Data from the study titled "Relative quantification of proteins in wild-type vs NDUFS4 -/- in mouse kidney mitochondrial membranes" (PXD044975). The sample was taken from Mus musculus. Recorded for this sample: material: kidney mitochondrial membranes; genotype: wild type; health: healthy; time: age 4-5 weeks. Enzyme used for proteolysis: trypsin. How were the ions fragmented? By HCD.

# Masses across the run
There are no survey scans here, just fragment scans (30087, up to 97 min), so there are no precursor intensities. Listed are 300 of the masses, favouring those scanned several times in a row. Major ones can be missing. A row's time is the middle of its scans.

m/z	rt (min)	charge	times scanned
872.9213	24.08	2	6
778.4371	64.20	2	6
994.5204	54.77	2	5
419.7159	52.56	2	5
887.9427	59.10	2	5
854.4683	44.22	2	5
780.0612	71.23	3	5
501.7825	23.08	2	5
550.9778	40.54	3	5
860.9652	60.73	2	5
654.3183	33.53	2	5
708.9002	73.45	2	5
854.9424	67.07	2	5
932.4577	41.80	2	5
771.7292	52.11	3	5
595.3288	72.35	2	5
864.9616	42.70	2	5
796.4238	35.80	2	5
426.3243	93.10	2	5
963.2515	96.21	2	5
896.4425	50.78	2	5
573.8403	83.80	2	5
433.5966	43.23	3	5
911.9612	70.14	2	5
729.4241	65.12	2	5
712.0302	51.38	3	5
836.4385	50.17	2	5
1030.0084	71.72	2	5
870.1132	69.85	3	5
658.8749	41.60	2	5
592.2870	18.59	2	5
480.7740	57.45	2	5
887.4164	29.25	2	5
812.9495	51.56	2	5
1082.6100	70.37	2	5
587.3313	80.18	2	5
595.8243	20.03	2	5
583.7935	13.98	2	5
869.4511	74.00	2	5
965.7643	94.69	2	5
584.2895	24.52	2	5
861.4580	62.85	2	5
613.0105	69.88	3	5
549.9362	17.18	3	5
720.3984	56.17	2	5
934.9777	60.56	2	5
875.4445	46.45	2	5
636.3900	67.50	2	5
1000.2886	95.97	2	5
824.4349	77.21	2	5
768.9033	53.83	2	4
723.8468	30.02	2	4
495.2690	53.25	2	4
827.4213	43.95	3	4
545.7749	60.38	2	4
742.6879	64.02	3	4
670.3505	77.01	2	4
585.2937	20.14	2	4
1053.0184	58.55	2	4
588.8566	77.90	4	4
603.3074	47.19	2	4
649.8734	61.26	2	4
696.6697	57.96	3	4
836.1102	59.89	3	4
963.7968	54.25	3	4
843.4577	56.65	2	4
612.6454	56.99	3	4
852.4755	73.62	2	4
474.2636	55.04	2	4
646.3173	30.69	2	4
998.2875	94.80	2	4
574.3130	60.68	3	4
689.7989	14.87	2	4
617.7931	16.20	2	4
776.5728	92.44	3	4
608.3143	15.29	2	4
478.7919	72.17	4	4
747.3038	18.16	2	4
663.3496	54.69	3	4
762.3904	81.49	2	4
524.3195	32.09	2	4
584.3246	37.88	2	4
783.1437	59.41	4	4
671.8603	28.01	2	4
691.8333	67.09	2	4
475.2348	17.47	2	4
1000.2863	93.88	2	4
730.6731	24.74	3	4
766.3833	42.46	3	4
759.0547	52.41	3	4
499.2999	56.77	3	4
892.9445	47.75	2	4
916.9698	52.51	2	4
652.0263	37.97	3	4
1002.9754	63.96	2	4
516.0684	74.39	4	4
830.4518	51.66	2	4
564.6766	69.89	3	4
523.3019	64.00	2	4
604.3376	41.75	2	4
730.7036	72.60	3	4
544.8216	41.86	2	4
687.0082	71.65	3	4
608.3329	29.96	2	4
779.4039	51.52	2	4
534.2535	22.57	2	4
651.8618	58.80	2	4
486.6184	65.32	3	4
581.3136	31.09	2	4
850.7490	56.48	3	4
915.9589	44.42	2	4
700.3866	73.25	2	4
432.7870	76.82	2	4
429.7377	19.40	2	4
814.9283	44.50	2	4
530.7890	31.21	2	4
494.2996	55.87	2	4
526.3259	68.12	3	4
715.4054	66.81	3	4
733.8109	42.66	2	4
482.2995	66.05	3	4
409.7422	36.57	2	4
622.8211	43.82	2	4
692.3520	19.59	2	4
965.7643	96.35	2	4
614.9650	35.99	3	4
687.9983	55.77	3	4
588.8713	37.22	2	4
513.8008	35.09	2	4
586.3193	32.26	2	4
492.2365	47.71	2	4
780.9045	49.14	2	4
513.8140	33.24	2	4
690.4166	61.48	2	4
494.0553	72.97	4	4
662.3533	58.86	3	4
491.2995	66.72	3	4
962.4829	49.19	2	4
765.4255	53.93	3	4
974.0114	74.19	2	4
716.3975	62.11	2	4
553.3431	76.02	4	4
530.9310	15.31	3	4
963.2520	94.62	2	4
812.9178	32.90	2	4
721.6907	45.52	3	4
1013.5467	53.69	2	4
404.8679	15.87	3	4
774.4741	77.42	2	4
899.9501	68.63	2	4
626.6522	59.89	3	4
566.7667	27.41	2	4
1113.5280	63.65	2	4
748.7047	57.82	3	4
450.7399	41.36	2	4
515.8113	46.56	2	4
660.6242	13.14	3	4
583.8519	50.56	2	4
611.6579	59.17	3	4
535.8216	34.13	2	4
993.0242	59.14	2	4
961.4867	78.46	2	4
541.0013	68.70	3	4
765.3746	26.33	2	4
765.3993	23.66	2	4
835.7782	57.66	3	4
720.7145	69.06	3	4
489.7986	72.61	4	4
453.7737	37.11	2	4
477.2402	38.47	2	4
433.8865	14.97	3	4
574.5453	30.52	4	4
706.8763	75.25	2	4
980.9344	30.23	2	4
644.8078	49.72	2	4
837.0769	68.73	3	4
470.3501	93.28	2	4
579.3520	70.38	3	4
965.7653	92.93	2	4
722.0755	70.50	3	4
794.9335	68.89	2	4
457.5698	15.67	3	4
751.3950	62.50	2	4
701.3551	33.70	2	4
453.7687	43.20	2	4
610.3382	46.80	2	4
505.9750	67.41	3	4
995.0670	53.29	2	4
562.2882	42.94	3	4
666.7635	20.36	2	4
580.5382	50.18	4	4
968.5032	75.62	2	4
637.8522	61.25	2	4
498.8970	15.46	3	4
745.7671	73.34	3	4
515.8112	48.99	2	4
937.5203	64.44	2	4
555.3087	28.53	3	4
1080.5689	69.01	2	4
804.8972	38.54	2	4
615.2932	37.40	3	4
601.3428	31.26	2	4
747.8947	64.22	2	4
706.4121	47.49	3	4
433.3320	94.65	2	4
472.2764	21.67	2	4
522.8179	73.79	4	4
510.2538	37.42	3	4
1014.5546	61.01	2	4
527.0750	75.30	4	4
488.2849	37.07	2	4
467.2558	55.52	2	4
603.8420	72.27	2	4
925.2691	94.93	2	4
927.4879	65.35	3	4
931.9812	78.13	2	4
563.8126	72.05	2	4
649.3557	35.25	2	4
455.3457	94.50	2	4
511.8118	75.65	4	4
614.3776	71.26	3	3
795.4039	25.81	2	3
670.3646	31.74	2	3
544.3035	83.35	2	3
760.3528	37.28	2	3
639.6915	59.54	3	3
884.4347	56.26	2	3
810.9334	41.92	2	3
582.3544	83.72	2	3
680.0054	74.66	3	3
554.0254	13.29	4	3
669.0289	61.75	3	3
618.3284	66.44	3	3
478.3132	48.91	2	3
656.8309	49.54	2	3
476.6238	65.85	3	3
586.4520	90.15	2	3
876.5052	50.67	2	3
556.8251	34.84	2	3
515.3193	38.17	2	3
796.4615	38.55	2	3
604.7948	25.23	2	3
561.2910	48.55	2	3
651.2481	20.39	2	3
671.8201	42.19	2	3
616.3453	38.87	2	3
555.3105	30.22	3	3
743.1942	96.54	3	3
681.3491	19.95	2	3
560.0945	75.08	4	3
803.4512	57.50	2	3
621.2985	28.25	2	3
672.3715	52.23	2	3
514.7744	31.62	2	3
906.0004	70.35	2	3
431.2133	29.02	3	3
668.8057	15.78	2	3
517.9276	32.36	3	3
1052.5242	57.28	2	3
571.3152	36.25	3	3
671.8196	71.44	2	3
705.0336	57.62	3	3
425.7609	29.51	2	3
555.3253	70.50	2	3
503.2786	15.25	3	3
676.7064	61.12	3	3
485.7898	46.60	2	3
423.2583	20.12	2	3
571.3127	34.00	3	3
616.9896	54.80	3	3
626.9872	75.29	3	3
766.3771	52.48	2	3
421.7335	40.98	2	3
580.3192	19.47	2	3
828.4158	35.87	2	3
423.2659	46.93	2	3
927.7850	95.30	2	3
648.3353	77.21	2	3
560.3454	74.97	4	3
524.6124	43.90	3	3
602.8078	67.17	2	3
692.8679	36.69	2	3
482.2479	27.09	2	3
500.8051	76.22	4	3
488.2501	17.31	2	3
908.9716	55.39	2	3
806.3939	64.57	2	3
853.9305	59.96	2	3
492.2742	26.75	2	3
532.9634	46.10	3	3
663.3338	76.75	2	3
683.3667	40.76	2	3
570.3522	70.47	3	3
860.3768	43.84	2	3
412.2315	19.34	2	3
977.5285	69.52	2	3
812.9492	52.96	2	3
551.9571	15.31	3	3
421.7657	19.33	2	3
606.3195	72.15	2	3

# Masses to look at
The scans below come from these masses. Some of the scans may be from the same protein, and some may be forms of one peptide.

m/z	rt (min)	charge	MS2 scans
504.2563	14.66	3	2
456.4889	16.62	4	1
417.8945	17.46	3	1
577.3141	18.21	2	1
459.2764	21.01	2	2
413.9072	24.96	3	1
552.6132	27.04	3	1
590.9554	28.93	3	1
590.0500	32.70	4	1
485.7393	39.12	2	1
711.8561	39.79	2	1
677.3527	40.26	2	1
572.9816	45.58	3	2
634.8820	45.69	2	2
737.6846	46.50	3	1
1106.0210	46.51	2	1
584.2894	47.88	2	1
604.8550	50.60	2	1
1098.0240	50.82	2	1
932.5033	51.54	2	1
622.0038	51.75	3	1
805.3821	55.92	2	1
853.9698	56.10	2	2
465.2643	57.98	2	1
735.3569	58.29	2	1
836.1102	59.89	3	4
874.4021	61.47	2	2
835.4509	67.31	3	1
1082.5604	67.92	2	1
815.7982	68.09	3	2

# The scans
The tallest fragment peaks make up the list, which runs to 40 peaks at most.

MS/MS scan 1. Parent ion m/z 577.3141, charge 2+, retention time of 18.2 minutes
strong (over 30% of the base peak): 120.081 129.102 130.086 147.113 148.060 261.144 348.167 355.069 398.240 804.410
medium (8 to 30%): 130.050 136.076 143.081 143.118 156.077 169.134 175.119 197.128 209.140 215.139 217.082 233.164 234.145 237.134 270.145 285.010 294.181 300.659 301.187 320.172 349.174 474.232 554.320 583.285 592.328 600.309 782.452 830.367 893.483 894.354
Peak annotations: 148.060 is y1+ +E | 261.144 is y2+ +L | 554.320 is y5+ +PPV | 600.309 is b5+ | 300.659 is b5++ | 893.483 is b8+ +PPV | 130.050 is y1-H2O+ | 583.285 is b5-NH3+ | 294.181 is int. PPV
Leading candidate: KTQNQPPVLE
Confidence: leaning, 70%
From: Solute carrier family 23 member 1 (Slc23a1, Q9Z2J0), if the peptide is right

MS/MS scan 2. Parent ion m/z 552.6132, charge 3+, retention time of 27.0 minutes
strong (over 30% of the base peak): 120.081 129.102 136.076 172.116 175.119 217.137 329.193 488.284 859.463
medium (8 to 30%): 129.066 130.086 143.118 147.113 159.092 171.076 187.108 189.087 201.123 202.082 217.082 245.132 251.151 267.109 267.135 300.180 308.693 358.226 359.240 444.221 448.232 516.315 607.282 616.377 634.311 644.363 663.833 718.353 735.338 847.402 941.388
Peak annotations: 175.119 is y1+ +R | 359.240 is y3+ +AI | 488.284 is y4+ +E | 616.377 is y5+ +K | 308.693 is y5++ | 358.226 is y6++ +V | 663.833 is y11++ | 217.082 is b2+ +DT | 941.388 is b8+ | 300.180 is y5-NH3++ | 189.087 is a2+
Leading candidate: DTLHETEDVKEAIR
Confidence: confident, 99%
From: Cytochrome b-c1 complex subunit 7 (Uqcrb, Q9D855)

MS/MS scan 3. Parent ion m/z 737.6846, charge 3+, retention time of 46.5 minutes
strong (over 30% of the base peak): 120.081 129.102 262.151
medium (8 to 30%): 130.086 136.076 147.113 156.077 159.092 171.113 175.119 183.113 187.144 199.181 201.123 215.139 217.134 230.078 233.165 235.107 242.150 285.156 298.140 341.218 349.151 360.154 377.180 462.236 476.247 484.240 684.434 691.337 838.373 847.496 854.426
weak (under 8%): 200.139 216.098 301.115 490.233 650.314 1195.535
Peak annotations: 175.119 is y1+ +R | 262.151 is y2+ +S | 377.180 is y3+ +N[+0.9840] | 476.247 is y4+ +V | 691.337 is y6+ +SQ | 838.373 is y7+ +M[+15.9949] | 1195.535 is y11+ | 230.078 is b3+ +GGD | 490.233 is b5+ +FL | 360.154 is y3-NH3+ | 462.236 is a5+ | 187.144 is int. IT-CO | 215.139 is int. IT | 216.098 is int. SQ | 285.156 is int. GNI | 301.115 is int. EGN | 341.218 is int. NII | 120.081 is imm(F)
Leading candidate: GGDFLEGNIITGAQM[+15.9949]SQVN[+0.9840]SR
Confidence: fairly confident, 90%
From: Peroxisomal acyl-coenzyme A oxidase 1 (Acox1, Q9R0H0)

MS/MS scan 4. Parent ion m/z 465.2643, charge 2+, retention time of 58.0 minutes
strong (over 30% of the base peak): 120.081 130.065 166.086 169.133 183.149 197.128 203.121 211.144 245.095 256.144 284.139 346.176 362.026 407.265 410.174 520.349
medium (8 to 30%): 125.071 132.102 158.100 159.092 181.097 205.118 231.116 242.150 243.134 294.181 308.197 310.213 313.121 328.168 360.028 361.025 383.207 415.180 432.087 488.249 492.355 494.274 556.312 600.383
Peak annotations: -
Leading candidate: unknown

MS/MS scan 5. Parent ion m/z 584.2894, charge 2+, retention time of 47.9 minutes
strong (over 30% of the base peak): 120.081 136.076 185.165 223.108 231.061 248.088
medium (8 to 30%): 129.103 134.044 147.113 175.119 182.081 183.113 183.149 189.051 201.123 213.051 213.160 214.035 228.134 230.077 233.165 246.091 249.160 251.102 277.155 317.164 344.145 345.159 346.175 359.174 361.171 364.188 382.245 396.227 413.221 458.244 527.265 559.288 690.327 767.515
Peak annotations: 134.044 is y1+ +D | 248.088 is y2+ +N | 361.171 is y3+ +L | 213.160 is b2+ +LV | 458.244 is b5+ +GGM | 230.077 is y2-H2O+ | 231.061 is y2-NH3+ | 344.145 is y3-NH3+ | 185.165 is a2+ | 223.108 is int. SY-CO | 228.134 is int. LN | 246.091 is int. GGM | 249.160 is int. YL-CO | 251.102 is int. SY | 277.155 is int. YL | 345.159 is int. VGGM | 346.175 is int. SYL-H2O | 364.188 is int. SYL | 136.076 is imm(Y)
Leading candidate: LVGGMVSYLND
Confidence: confident, 99%
From: Peroxisomal acyl-coenzyme A oxidase 1 (Acox1, Q9R0H0)

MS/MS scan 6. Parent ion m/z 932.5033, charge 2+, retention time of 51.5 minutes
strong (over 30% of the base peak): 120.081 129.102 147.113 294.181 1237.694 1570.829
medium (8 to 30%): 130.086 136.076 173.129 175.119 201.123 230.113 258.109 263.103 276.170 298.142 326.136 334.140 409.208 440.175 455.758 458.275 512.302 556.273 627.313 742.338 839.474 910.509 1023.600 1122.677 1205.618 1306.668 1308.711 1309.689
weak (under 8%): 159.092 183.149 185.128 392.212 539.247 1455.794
Peak annotations: 147.113 is y1+ +K | 294.181 is y2+ +F | 409.208 is y3+ +D | 556.273 is y4+ +F | 627.313 is y5+ +A | 742.338 is y6+ +D | 1309.689 is y12+ | 201.123 is b2+ +TV | 458.275 is b4+ +TR | 839.474 is b8+ | 910.509 is b9+ +A | 455.758 is b9++ | 1023.600 is b10+ +L | 512.302 is b10++ | 1122.677 is b11+ +V | 1237.694 is b12+ +D | 1308.711 is b13+ +A | 1455.794 is b14+ +F | 1570.829 is b15+ +D | 129.102 is y1-H2O+ | 130.086 is y1-NH3+ | 276.170 is y2-H2O+ | 539.247 is y4-NH3+ | 173.129 is a2+ | 185.128 is int. AL | 263.103 is int. FD | 334.140 is int. DAF | 120.081 is imm(F)
Leading candidate: TVTRPNAVALVDAFDFK
Confidence: confident, 99%
From: Peroxisomal acyl-coenzyme A oxidase 1 (Acox1, Q9R0H0)

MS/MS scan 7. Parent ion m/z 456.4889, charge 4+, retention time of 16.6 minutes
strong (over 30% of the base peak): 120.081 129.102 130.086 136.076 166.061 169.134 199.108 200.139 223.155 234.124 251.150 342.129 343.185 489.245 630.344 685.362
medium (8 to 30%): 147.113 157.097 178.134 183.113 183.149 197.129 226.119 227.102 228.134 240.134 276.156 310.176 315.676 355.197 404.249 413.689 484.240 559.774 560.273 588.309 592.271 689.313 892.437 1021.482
Peak annotations: 147.113 is y1+ +K | 310.176 is y2+ +Y | 560.273 is y4+ +SY | 689.313 is y5+ +E | 413.689 is y6++ +H | 157.097 is b3++ +KSP | 129.102 is y1-H2O+ | 130.086 is y1-NH3+ | 199.108 is b2-NH3+ | 136.076 is imm(Y)
Leading candidate: KSPLNKTEVHESYYK
Confidence: fairly confident, 90%
From: Peroxisomal acyl-coenzyme A oxidase 1 (Acox1, Q9R0H0)

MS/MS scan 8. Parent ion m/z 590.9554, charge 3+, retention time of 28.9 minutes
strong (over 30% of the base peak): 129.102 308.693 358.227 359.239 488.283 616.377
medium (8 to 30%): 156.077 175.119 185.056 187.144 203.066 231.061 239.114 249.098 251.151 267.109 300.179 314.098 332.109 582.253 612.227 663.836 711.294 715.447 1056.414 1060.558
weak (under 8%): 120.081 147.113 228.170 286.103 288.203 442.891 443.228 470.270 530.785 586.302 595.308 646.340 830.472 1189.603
Against scan 2, this peptide measures about 115.03 Da heavier. Recurring here: that scan's y1+, y3+, y4+, y5+, y5++, y6++ and y11++. Moved by the same mass: scan 2's b2+ to 332.109 (b3+ here), b8+ to 1056.414 (b9+ here).
Peak annotations: 175.119 is y1+ +R | 288.203 is y2+ +I | 359.239 is y3+ +A | 488.283 is y4+ +E | 616.377 is y5+ +K | 308.693 is y5++ | 715.447 is y6+ +V | 358.227 is y6++ | 830.472 is y7+ +D | 1060.558 is y9+ +TE | 530.785 is y9++ | 1189.603 is y10+ +E | 595.308 is y10++ | 663.836 is y11++ +H | 231.061 is b2+ +DD | 332.109 is b3+ +T | 582.253 is b5+ +LH | 711.294 is b6+ +E | 1056.414 is b9+ +TED | 470.270 is y4-H2O+ | 300.179 is y5-NH3++ | 586.302 is y10-H2O++ | 314.098 is b3-H2O+ | 203.066 is a2+ | 228.170 is int. VK | 239.114 is int. HE-CO | 249.098 is int. HE-H2O | 251.151 is int. LH | 267.109 is int. HE
Leading candidate: DDTLHETEDVKEAIR
Confidence: confident, 99%
From: Cytochrome b-c1 complex subunit 7 (Uqcrb, Q9D855)

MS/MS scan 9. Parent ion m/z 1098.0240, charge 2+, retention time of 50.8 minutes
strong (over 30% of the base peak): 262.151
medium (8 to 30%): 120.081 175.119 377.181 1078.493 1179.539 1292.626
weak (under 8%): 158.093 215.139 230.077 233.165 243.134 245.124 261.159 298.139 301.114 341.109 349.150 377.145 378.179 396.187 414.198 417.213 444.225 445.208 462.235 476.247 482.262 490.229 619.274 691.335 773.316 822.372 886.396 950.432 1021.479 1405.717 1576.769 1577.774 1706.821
Against scan 3, this peptide measures about 16.00 Da lighter. The peaks in common include that scan's b3+, b5+, y1+, y2+, y3+, y4+ and y6+. Moved by the same mass: that scan's y7+ to 822.372, y11+ to 1179.539.
Peak annotations: 175.119 is y1+ +R | 262.151 is y2+ +S | 377.181 is y3+ +N[+0.9840] | 476.247 is y4+ +V | 691.335 is y6+ +SQ | 822.372 is y7+ +M | 950.432 is y8+ +Q | 1021.479 is y9+ +A | 1078.493 is y10+ +G | 1179.539 is y11+ +T | 1292.626 is y12+ +I | 1405.717 is y13+ +I | 1576.769 is y15+ +GN | 230.077 is b3+ +GGD | 377.145 is b4+ +F | 490.229 is b5+ +L | 619.274 is b6+ +E | 158.093 is y1-NH3+ | 245.124 is y2-NH3+ | 773.316 is b8-NH3+ | 886.396 is b9-NH3+ | 349.150 is a4+ | 462.235 is a5+ | 215.139 is int. IT | 233.165 is int. FL-CO | 243.134 is int. LE | 261.159 is int. FL | 301.114 is int. EGN | 414.198 is int. LEGN | 120.081 is imm(F) | 1577.774 is y15+ isotope
Leading candidate: GGDFLEGNIITGAQMSQVN[+0.9840]SR
Confidence: confident, 99%
From: Peroxisomal acyl-coenzyme A oxidase 1 (Acox1, Q9R0H0)

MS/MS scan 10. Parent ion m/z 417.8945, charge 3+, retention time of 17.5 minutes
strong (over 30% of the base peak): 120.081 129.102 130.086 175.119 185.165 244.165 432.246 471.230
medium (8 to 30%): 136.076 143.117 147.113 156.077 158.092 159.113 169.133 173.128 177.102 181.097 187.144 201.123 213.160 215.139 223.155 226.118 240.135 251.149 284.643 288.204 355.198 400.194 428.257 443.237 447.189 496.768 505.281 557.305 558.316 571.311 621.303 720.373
Peak annotations: 147.113 is y1+ +K | 244.165 is y2+ +P | 571.311 is y5+ +PTE | 400.194 is b3+ +DRQ | 471.230 is b4+ +A | 284.643 is b5++ +P | 129.102 is y1-H2O+ | 130.086 is y1-NH3+ | 355.198 is y3-H2O+ | 443.237 is a4+
Leading candidate: DRQAPLPTEPK
Confidence: confident, 99%
From: Solute carrier family 23 member 1 (Slc23a1, Q9Z2J0)

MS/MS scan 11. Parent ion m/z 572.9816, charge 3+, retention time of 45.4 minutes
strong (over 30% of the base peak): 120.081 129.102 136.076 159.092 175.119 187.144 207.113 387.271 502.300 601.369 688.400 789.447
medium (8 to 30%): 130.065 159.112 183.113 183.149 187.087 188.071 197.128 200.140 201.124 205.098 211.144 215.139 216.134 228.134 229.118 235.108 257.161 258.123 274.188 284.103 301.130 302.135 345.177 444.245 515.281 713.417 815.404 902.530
Peak annotations: 175.119 is y1+ +R | 274.188 is y2+ +V | 387.271 is y3+ +L | 502.300 is y4+ +D | 601.369 is y5+ +V | 688.400 is y6+ +S | 789.447 is y7+ +T | 902.530 is y8+ +L | 216.134 is b2+ +SK | 345.177 is b3+ +E | 444.245 is b4+ +V | 515.281 is b5+ +A | 815.404 is b7+ +WN | 257.161 is y2-NH3+ | 187.144 is int. LT-CO | 197.128 is int. LT-H2O | 200.140 is int. NL-CO | 201.124 is int. EV-CO | 215.139 is int. LT | 228.134 is int. NL | 229.118 is int. EV | 258.123 is int. AW | 301.130 is int. WN | 302.135 is int. SVD | 159.092 is imm(W)
Leading candidate: SKEVAWNLTSVDLVR
Confidence: confident, 99%
From: Peroxisomal acyl-coenzyme A oxidase 1 (Acox1, Q9R0H0)

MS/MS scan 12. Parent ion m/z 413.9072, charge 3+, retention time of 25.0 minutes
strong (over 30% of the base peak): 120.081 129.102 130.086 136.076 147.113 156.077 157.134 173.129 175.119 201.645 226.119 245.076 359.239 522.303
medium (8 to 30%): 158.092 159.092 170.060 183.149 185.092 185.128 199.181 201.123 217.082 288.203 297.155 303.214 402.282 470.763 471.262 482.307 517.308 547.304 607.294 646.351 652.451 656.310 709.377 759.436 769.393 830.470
Peak annotations: 175.119 is y1+ +R | 303.214 is y2+ +K | 402.282 is y3+ +V | 201.645 is y3++ | 517.308 is y4+ +D | 646.351 is y5+ +E | 759.436 is y6+ +L | 830.470 is y7+ +A | 185.128 is b2+ +LA | 158.092 is y1-NH3+ | 470.763 is y8-H2O++ | 157.134 is a2+ | 297.155 is int. APQ
Leading candidate: LAPQALEDVKR
Confidence: confident, 99%
From: Mitochondrial Rho GTPase 2 (Rhot2, Q8JZN7)

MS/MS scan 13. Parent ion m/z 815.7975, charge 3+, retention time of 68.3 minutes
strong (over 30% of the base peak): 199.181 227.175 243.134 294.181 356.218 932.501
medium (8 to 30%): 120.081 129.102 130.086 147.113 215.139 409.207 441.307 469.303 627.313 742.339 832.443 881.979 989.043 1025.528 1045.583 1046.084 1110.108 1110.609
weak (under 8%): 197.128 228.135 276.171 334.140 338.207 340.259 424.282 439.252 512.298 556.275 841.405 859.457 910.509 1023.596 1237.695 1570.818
Relative to scan 6, this peptide measures about 581.38 Da heavier. The peaks in common include that scan's y1+, y2+, y3+, y4+, y5+ and y6+.
Peak annotations: 147.113 is y1+ +K | 294.181 is y2+ +F | 409.207 is y3+ +D | 556.275 is y4+ +F | 627.313 is y5+ +A | 742.339 is y6+ +D | 841.405 is y7+ +V | 1025.528 is y9+ +AL | 832.443 is y15++ | 881.979 is y16++ +V | 932.501 is y17++ +T | 989.043 is y18++ +L | 1045.583 is y19++ +L | 1110.108 is y20++ +E | 227.175 is b2+ +IL | 356.218 is b3+ +E | 469.303 is b4+ +L | 129.102 is y1-H2O+ | 130.086 is y1-NH3+ | 276.171 is y2-H2O+ | 338.207 is b3-H2O+ | 199.181 is a2+ | 441.307 is a4+ | 197.128 is int. LT-H2O | 215.139 is int. LT | 243.134 is int. LE | 334.140 is int. DAF | 120.081 is imm(F) | 1046.084 is y19++ isotope | 1110.609 is y20++ isotope
Leading candidate: ILELLTVTRPNAVALVDAFDFK
Confidence: confident, 99%
From: Peroxisomal acyl-coenzyme A oxidase 1 (Acox1, Q9R0H0)

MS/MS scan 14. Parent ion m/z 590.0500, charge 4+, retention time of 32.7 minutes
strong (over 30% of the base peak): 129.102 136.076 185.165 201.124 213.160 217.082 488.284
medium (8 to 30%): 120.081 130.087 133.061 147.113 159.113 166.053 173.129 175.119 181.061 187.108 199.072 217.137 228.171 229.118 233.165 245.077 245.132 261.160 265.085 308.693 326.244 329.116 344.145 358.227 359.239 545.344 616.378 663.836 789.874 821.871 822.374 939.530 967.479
Against scan 8, the neutral mass is about 586.33 Da heavier. Shared peaks include scan 8's y1+, y3+, y4+, y5+, y5++, y6++ and y11++.
Peak annotations: 175.119 is y1+ +R | 359.239 is y3+ +AI | 488.284 is y4+ +E | 616.378 is y5+ +K | 308.693 is y5++ | 358.227 is y6++ +V | 663.836 is y11++ | 821.871 is b14++ | 822.374 is b14++ isotope
Leading candidate: LGLM[+15.9949]RDDTLHETEDVKEAIR
Confidence: fairly confident, 90%
From: Cytochrome b-c1 complex subunit 7 (Uqcrb, Q9D855)

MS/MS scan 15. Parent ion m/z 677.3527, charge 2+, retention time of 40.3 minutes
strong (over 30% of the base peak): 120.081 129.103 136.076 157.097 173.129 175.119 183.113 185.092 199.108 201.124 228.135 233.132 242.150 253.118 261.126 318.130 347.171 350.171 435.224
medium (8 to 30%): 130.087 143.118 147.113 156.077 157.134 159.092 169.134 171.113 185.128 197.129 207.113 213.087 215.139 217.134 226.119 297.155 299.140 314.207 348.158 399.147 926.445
Peak annotations: 147.113 is y1+ +K | 926.445 is y8+ | 228.135 is b2+ +IN | 129.103 is y1-H2O+ | 130.087 is y1-NH3+ | 297.155 is b3-H2O+ | 136.076 is imm(Y)
Leading candidate: INSLDSLTEAYK
Confidence: tentative, 55%
From: Peroxisomal acyl-coenzyme A oxidase 1 (Acox1, Q9R0H0), if the peptide is right

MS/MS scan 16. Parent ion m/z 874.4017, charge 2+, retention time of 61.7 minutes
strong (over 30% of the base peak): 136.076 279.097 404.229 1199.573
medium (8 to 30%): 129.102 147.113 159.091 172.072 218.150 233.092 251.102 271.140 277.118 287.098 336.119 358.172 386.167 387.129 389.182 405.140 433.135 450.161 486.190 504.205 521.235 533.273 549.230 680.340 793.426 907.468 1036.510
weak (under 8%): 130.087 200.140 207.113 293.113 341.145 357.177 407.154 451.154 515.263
Peak annotations: 147.113 is y1+ +K | 218.150 is y2+ +A | 404.229 is y3+ +W | 533.273 is y4+ +E | 680.340 is y5+ +F | 793.426 is y6+ +L | 907.468 is y7+ +N | 1036.510 is y8+ +E | 1199.573 is y9+ +Y | 279.097 is b2+ +YD | 336.119 is b3+ +G | 450.161 is b4+ +N | 549.230 is b5+ +V | 129.102 is y1-H2O+ | 130.087 is y1-NH3+ | 200.140 is y2-H2O+ | 515.263 is y4-H2O+ | 433.135 is b4-NH3+ | 251.102 is a2+ | 521.235 is a5+ | 172.072 is int. GN | 271.140 is int. GNV | 277.118 is int. FE | 287.098 is int. DGN | 293.113 is int. YE | 357.177 is int. ENL | 386.167 is int. DGNV | 407.154 is int. YEN | 136.076 is imm(Y) | 159.091 is imm(W)
Leading candidate: YDGNVYENLFEWAK
Confidence: confident, 99%
From: Peroxisomal acyl-coenzyme A oxidase 1 (Acox1, Q9R0H0)

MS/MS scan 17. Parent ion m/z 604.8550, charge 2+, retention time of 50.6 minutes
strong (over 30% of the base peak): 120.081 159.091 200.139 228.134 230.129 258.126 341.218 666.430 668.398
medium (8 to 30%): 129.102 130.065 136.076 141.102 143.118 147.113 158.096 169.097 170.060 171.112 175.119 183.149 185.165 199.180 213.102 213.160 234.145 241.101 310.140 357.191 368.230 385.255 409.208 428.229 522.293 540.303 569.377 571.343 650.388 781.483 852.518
Peak annotations: 147.113 is y1+ +K | 571.343 is y5+ | 668.398 is y6+ +P | 781.483 is y7+ +I | 852.518 is y8+ +A | 258.126 is b2+ +WA | 357.191 is b3+ +V | 428.229 is b4+ +A | 129.102 is y1-H2O+ | 650.388 is y6-H2O+ | 230.129 is a2+ | 310.140 is int. PPD | 409.208 is int. PPDV | 522.293 is int. PPDVL | 159.091 is imm(W)
Leading candidate: WAVAIPPDVLK
Confidence: confident, 99%
From: Mitochondrial carnitine/acylcarnitine carrier protein (Slc25a20, Q9Z2Z6)

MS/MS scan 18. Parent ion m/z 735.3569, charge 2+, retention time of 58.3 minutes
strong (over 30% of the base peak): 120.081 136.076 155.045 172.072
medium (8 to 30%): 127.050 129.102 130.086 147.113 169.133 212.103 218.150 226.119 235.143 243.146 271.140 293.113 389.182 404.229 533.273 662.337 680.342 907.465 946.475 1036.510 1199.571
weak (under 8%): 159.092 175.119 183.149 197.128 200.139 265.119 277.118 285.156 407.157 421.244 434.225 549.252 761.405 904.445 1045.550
Against scan 16, this peptide measures about 278.09 Da lighter. The peaks in common include that scan's y1+, y2+, y3+, y4+, y5+, y7+, y8+ and y9+. Shifted by that mass: that scan's b4+ to 172.072 (b2+ here), b5+ to 271.140 (b3+ here).
Peak annotations: 147.113 is y1+ +K | 218.150 is y2+ +A | 404.229 is y3+ +W | 533.273 is y4+ +E | 680.342 is y5+ +F | 907.465 is y7+ +NL | 1036.510 is y8+ +E | 1199.571 is y9+ +Y | 172.072 is b2+ +GN | 271.140 is b3+ +V | 129.102 is y1-H2O+ | 130.086 is y1-NH3+ | 200.139 is y2-H2O+ | 662.337 is y5-H2O+ | 155.045 is b2-NH3+ | 243.146 is a3+ | 265.119 is int. YE-CO | 277.118 is int. FE | 293.113 is int. YE | 407.157 is int. YEN | 120.081 is imm(F) | 136.076 is imm(Y) | 159.092 is imm(W)
Leading candidate: GNVYENLFEWAK
Confidence: confident, 99%
From: Peroxisomal acyl-coenzyme A oxidase 1 (Acox1, Q9R0H0)

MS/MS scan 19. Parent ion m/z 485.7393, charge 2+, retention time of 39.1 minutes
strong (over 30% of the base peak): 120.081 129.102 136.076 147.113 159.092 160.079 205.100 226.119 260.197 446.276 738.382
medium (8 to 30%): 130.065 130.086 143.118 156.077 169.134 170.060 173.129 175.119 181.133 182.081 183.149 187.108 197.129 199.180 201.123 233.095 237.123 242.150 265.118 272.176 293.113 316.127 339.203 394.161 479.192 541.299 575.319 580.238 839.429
Peak annotations: 147.113 is y1+ +K | 260.197 is y2+ +L | 446.276 is y3+ +W | 575.319 is y4+ +E | 738.382 is y5+ +Y | 839.429 is y6+ +T | 233.095 is b2+ +MT | 129.102 is y1-H2O+ | 130.086 is y1-NH3+ | 205.100 is a2+ | 394.161 is int. TYE | 479.192 is int. YEW | 580.238 is int. TYEW | 136.076 is imm(Y) | 159.092 is imm(W)
Leading candidate: MTYEWLK
Confidence: confident, 99%
From: Mitochondrial carnitine/acylcarnitine carrier protein (Slc25a20, Q9Z2Z6)

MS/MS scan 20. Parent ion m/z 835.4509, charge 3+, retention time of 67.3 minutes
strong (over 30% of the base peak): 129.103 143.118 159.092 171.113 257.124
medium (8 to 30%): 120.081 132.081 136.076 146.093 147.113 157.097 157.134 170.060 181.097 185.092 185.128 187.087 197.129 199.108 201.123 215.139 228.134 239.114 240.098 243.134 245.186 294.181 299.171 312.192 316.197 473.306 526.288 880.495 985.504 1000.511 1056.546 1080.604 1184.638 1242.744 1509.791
Peak annotations: 880.495 is y7+ | 1080.604 is y9+ +SL | 1509.791 is y13+ | 171.113 is b2+ +AV | 143.118 is a2+ | 294.181 is int. PTL-H2O | 312.192 is int. PTL | 526.288 is int. PTLVD | 136.076 is imm(Y) | 159.092 is imm(W)
Leading candidate: AVWPTLVDINSLDSLTEAYKLR
Confidence: tentative, 60%
From: Peroxisomal acyl-coenzyme A oxidase 1 (Acox1, Q9R0H0), if the peptide is right

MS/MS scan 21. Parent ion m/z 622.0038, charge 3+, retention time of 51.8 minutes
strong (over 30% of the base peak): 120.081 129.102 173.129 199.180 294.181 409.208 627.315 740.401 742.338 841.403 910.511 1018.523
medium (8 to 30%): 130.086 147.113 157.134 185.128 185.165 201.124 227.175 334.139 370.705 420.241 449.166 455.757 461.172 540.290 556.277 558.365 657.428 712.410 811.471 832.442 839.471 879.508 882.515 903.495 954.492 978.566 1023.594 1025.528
The same neutral mass as scan 6, at another charge and at about the same time. Shared peaks include that scan's b9++, b10+, y1+, y2+, y3+, y4+, y5+ and y6+.
Peak annotations: 147.113 is y1+ +K | 294.181 is y2+ +F | 409.208 is y3+ +D | 556.277 is y4+ +F | 627.315 is y5+ +A | 742.338 is y6+ +D | 841.403 is y7+ +V | 954.492 is y8+ +L | 1025.528 is y9+ +A | 832.442 is y15++ | 201.124 is b2+ +TV | 740.401 is b7+ | 370.705 is b7++ | 839.471 is b8+ +V | 420.241 is b8++ | 910.511 is b9+ +A | 455.757 is b9++ | 1023.594 is b10+ +L | 129.102 is y1-H2O+ | 130.086 is y1-NH3+ | 173.129 is a2+ | 712.410 is a7+ | 882.515 is a9+ | 157.134 is int. AL-CO | 185.128 is int. AL | 334.139 is int. DAF | 449.166 is int. DAFD | 120.081 is imm(F)
Leading candidate: TVTRPNAVALVDAFDFK
Confidence: confident, 99%
From: Peroxisomal acyl-coenzyme A oxidase 1 (Acox1, Q9R0H0)

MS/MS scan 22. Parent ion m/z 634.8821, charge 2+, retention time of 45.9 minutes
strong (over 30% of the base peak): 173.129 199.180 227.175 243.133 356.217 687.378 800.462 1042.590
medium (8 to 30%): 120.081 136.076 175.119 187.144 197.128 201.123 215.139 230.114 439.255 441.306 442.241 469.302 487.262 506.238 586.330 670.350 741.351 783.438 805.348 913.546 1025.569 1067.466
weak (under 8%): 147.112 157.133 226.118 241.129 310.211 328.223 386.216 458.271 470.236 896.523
Compared with scan 13, this peptide measures about 1176.62 Da lighter. Shared peaks include that scan's b2+, b3+ and b4+.
Peak annotations: 230.114 is y2+ +PN | 386.216 is y3+ +R | 487.262 is y4+ +T | 586.330 is y5+ +V | 687.378 is y6+ +T | 800.462 is y7+ +L | 913.546 is y8+ +L | 1042.590 is y9+ +E | 227.175 is b2+ +IL | 356.217 is b3+ +E | 469.302 is b4+ +L | 470.236 is y4-NH3+ | 670.350 is y6-NH3+ | 783.438 is y7-NH3+ | 896.523 is y8-NH3+ | 1025.569 is y9-NH3+ | 199.180 is a2+ | 328.223 is a3+ | 441.306 is a4+ | 173.129 is int. TV-CO | 187.144 is int. LT-CO | 197.128 is int. LT-H2O | 201.123 is int. TV | 215.139 is int. LT | 243.133 is int. LE | 458.271 is int. TVTR
Leading candidate: ILELLTVTRPN
Confidence: confident, 99%
From: Peroxisomal acyl-coenzyme A oxidase 1 (Acox1, Q9R0H0)

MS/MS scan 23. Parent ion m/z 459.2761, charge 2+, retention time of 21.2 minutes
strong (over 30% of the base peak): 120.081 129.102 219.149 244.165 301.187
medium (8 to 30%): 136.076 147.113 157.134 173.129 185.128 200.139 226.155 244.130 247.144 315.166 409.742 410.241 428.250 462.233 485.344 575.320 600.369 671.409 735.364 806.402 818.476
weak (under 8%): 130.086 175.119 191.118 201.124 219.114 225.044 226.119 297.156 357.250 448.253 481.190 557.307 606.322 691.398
Peak annotations: 147.113 is y1+ +K | 244.165 is y2+ +P | 357.250 is y3+ +L | 485.344 is y4+ +K | 600.369 is y5+ +D | 671.409 is y6+ +A | 818.476 is y7+ +F | 409.742 is y7++ | 247.144 is b2+ +VF | 129.102 is y1-H2O+ | 130.086 is y1-NH3+ | 226.155 is y2-H2O+ | 219.149 is a2+ | 191.118 is int. FA-CO | 219.114 is int. FA | 244.130 is int. DK | 315.166 is int. ADK | 428.250 is int. ADKL | 462.233 is int. FADK | 120.081 is imm(F)
Leading candidate: VFADKLPK
Confidence: confident, 99%
From: Peroxisomal acyl-coenzyme A oxidase 1 (Acox1, Q9R0H0)

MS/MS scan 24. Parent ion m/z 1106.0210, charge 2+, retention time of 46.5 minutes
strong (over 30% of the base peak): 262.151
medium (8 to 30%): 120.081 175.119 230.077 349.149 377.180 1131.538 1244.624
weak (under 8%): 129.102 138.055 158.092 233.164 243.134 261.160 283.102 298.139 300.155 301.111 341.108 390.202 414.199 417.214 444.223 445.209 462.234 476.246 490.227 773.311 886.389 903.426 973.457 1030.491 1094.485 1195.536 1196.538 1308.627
Same neutral mass as scan 3, at another charge and at about the same time. Shared peaks include that scan's b3+, b5+, y1+, y2+, y3+, y4+ and y11+.
Peak annotations: 175.119 is y1+ +R | 262.151 is y2+ +S | 377.180 is y3+ +N[+0.9840] | 476.246 is y4+ +V | 1094.485 is y10+ | 1195.536 is y11+ +T | 1308.627 is y12+ +I | 230.077 is b3+ +GGD | 490.227 is b5+ +FL | 903.426 is b9+ | 158.092 is y1-NH3+ | 1030.491 is y10-CH4SO+ | 1131.538 is y11-CH4SO+ | 1244.624 is y12-CH4SO+ | 773.311 is b8-NH3+ | 886.389 is b9-NH3+ | 462.234 is a5+ | 233.164 is int. FL-CO | 243.134 is int. LE | 261.160 is int. FL | 300.155 is int. LEG | 390.202 is int. FLE | 414.199 is int. LEGN | 120.081 is imm(F) | 1196.538 is y11+ isotope
Leading candidate: GGDFLEGNIITGAQM[+15.9949]SQVN[+0.9840]SR
Confidence: fairly confident, 90%
From: Peroxisomal acyl-coenzyme A oxidase 1 (Acox1, Q9R0H0)

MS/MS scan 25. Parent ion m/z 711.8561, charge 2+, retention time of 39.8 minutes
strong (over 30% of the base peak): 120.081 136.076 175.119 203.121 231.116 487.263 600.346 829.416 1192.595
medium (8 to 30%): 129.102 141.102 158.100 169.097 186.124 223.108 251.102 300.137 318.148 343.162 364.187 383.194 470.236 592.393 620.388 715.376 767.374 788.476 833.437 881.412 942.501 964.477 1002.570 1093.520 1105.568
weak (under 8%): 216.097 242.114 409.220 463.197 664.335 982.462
Peak annotations: 175.119 is y1+ +R | 487.263 is y4+ +PSQ | 600.346 is y5+ +L | 715.376 is y6+ +D | 829.416 is y7+ +N | 942.501 is y8+ +L | 1105.568 is y9+ +Y | 1192.595 is y10+ +S | 231.116 is b2+ +MV | 318.148 is b3+ +S | 470.236 is y4-NH3+ | 300.137 is b3-H2O+ | 463.197 is b4-H2O+ | 203.121 is a2+ | 216.097 is int. SQ | 223.108 is int. SY-CO | 251.102 is int. SY | 343.162 is int. LND | 364.187 is int. SYL | 136.076 is imm(Y)
Leading candidate: MVSYLNDLPSQR
Confidence: confident, 99%
From: Peroxisomal acyl-coenzyme A oxidase 1 (Acox1, Q9R0H0)

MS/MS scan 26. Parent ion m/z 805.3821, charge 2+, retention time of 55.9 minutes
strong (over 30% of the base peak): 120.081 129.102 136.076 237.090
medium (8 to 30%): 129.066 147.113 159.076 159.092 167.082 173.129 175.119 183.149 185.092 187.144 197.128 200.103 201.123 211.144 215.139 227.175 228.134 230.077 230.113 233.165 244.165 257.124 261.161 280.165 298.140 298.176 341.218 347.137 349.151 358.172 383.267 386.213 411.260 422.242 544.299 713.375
Peak annotations: 237.090 is y2+ +MS | 230.077 is b3+ +GGD | 347.137 is y3-H2O+ | 120.081 is imm(F)
Leading candidate: GGDFLEGNIITGAQMS
Confidence: doubtful, 30%
From: Peroxisomal acyl-coenzyme A oxidase 1 (Acox1, Q9R0H0), if the peptide is right

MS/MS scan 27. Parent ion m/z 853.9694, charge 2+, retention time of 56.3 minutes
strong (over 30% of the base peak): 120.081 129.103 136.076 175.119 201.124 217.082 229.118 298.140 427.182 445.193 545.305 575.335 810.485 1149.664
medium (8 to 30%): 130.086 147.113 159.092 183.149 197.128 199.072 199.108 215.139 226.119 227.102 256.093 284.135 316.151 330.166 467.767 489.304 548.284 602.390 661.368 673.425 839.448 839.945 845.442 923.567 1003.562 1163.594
Peak annotations: 147.113 is y1+ +K | 489.304 is y5+ | 602.390 is y6+ +L | 673.425 is y7+ +A | 810.485 is y8+ +H | 923.567 is y9+ +L | 1149.664 is y11+ +PE | 575.335 is y11++ | 229.118 is b2+ +DL | 316.151 is b3+ +S | 445.193 is b4+ +E | 129.103 is y1-H2O+ | 130.086 is y1-NH3+ | 298.140 is b3-H2O+ | 427.182 is b4-H2O+ | 201.124 is a2+ | 197.128 is int. LT-H2O | 199.072 is int. SE-H2O | 199.108 is int. PE-CO | 215.139 is int. LT | 217.082 is int. SE | 227.102 is int. PE | 330.166 is int. LSE | 548.284 is int. PELHA | 661.368 is int. PELHAL
Leading candidate: DLSELPELHALTAGLK
Confidence: confident, 99%
From: Peroxisomal acyl-coenzyme A oxidase 1 (Acox1, Q9R0H0)

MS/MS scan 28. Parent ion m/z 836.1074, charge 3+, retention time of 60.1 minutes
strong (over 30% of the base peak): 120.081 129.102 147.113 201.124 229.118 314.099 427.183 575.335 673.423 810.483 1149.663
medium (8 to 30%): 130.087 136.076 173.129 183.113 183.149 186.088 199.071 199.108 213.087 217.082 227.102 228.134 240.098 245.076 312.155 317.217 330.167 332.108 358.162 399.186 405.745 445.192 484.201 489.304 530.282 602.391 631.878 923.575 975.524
Against scan 27, this peptide measures about 799.38 Da heavier. The peaks in common include scan 27's y1+, y5+, y6+, y7+, y8+, y9+, y11+ and y11++.
Peak annotations: 147.113 is y1+ +K | 317.217 is y3+ +GL | 489.304 is y5+ +TA | 602.391 is y6+ +L | 673.423 is y7+ +A | 810.483 is y8+ +H | 405.745 is y8++ | 923.575 is y9+ +L | 1149.663 is y11+ +PE | 575.335 is y11++ | 631.878 is y12++ +L | 229.118 is b2+ +IN[+0.9840] | 358.162 is b3+ +E | 445.192 is b4+ +S | 129.102 is y1-H2O+ | 130.087 is y1-NH3+ | 427.183 is b4-H2O+ | 201.124 is a2+ | 330.167 is a3+ | 186.088 is int. GQ | 199.071 is int. ES-H2O | 199.108 is int. PE-CO | 217.082 is int. ES | 227.102 is int. PE | 245.076 is int. N[+0.9840]E | 314.099 is int. N[+0.9840]ES-H2O | 332.108 is int. N[+0.9840]ES
Leading candidate: IN[+0.9840]ESIGQGDLSELPELHALTAGLK
Confidence: fairly confident, 95%
From: Peroxisomal acyl-coenzyme A oxidase 1 (Acox1, Q9R0H0)

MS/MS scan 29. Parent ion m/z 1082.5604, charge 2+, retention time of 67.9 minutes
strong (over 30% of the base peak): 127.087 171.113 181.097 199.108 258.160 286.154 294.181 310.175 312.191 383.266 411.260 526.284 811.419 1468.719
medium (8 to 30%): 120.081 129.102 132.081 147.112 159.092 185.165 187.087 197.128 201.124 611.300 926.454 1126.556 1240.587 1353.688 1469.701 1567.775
Peak annotations: 147.112 is y1+ +K | 310.175 is y2+ +Y | 611.300 is y5+ +TEA | 926.454 is y8+ +DSL | 1126.556 is y10+ +SL | 1240.587 is y11+ +N | 1468.719 is y13+ +DI | 1567.775 is y14+ +V | 286.154 is b2+ +VW | 811.419 is b7+ | 1353.688 is b12+ | 129.102 is y1-H2O+ | 258.160 is a2+ | 294.181 is int. PTL-H2O | 312.191 is int. PTL | 411.260 is int. PTLV | 526.284 is int. PTLVD | 159.092 is imm(W)
Leading candidate: VWPTLVDINSLDSLTEAYK
Confidence: confident, 99%
From: Peroxisomal acyl-coenzyme A oxidase 1 (Acox1, Q9R0H0)

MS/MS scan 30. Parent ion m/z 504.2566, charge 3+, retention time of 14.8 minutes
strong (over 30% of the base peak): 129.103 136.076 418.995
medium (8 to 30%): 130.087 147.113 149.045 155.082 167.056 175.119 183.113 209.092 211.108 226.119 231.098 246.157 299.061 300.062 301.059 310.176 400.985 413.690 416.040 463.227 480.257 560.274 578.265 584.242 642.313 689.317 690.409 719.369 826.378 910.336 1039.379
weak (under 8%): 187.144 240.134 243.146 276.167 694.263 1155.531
Compared with scan 7, the neutral mass is about 312.18 Da lighter. Recurring here: that scan's y1+, y2+, y4+, y5+ and y6++.
Peak annotations: 147.113 is y1+ +K | 310.176 is y2+ +Y | 560.274 is y4+ +SY | 689.317 is y5+ +E | 826.378 is y6+ +H | 413.690 is y6++ | 463.227 is y7++ +V | 1155.531 is y9+ +TE | 578.265 is y9++ | 642.313 is y10++ +K | 129.103 is y1-H2O+ | 130.087 is y1-NH3+ | 211.108 is b2-NH3+ | 136.076 is imm(Y)
Leading candidate: LNKTEVHESYYK
Confidence: confident, 99%
From: Peroxisomal acyl-coenzyme A oxidase 1 (Acox1, Q9R0H0)

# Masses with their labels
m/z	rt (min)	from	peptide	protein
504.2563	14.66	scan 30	LNKTEVHESYYK	Acox1
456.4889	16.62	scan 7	KSPLNKTEVHESYYK	Acox1
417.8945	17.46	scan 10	DRQAPLPTEPK	Slc23a1
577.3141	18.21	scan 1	KTQNQPPVLE (uncertain)	Slc23a1, if the peptide is right
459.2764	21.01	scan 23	VFADKLPK	Acox1
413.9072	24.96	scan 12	LAPQALEDVKR	Rhot2
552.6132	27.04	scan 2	DTLHETEDVKEAIR	Uqcrb
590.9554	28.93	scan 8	DDTLHETEDVKEAIR	Uqcrb
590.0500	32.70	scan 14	LGLM[+15.9949]RDDTLHETEDVKEAIR	Uqcrb
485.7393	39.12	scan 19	MTYEWLK	Slc25a20
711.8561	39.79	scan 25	MVSYLNDLPSQR	Acox1
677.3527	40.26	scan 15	INSLDSLTEAYK (uncertain)	Acox1, if the peptide is right
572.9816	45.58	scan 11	SKEVAWNLTSVDLVR	Acox1
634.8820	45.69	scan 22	ILELLTVTRPN	Acox1
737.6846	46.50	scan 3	GGDFLEGNIITGAQM[+15.9949]SQVN[+0.9840]SR	Acox1
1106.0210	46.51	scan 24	GGDFLEGNIITGAQM[+15.9949]SQVN[+0.9840]SR	Acox1
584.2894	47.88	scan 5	LVGGMVSYLND	Acox1
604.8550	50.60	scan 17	WAVAIPPDVLK	Slc25a20
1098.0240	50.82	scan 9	GGDFLEGNIITGAQMSQVN[+0.9840]SR	Acox1
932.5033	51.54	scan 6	TVTRPNAVALVDAFDFK	Acox1
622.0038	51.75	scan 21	TVTRPNAVALVDAFDFK	Acox1
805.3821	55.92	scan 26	GGDFLEGNIITGAQMS (only a guess)	Acox1, if the peptide is right
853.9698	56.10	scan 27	DLSELPELHALTAGLK	Acox1
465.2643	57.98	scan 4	no label	-
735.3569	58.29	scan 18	GNVYENLFEWAK	Acox1
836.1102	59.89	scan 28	IN[+0.9840]ESIGQGDLSELPELHALTAGLK	Acox1
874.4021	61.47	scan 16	YDGNVYENLFEWAK	Acox1
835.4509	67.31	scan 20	AVWPTLVDINSLDSLTEAYKLR (uncertain)	Acox1, if the peptide is right
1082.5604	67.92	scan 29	VWPTLVDINSLDSLTEAYK	Acox1
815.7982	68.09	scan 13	ILELLTVTRPNAVALVDAFDFK	Acox1

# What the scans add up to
- Scans 2, 8 and 14: 3 peptides of Cytochrome b-c1 complex subunit 7 (Uqcrb, Q9D855). These scans cover residues 30-49 of its 111 residues.
- Scans 3, 5, 6, 7, 9, 11, 13, 16, 18, 21, 22, 23, 24, 25, 27, 28, 29 and 30: 15 peptides of Peroxisomal acyl-coenzyme A oxidase 1 (Acox1, Q9R0H0). These scans cover residues 355-378, 447-462, 470-488, 511-525, 538-545, 571-613 and 624-652 of its 661 residues. Scans 15, 20 and 26 may belong here too.
- Scans 17 and 19: 2 peptides of Mitochondrial carnitine/acylcarnitine carrier protein (Slc25a20, Q9Z2Z6). These scans cover residues 188-194 and 224-234 of its 301 residues.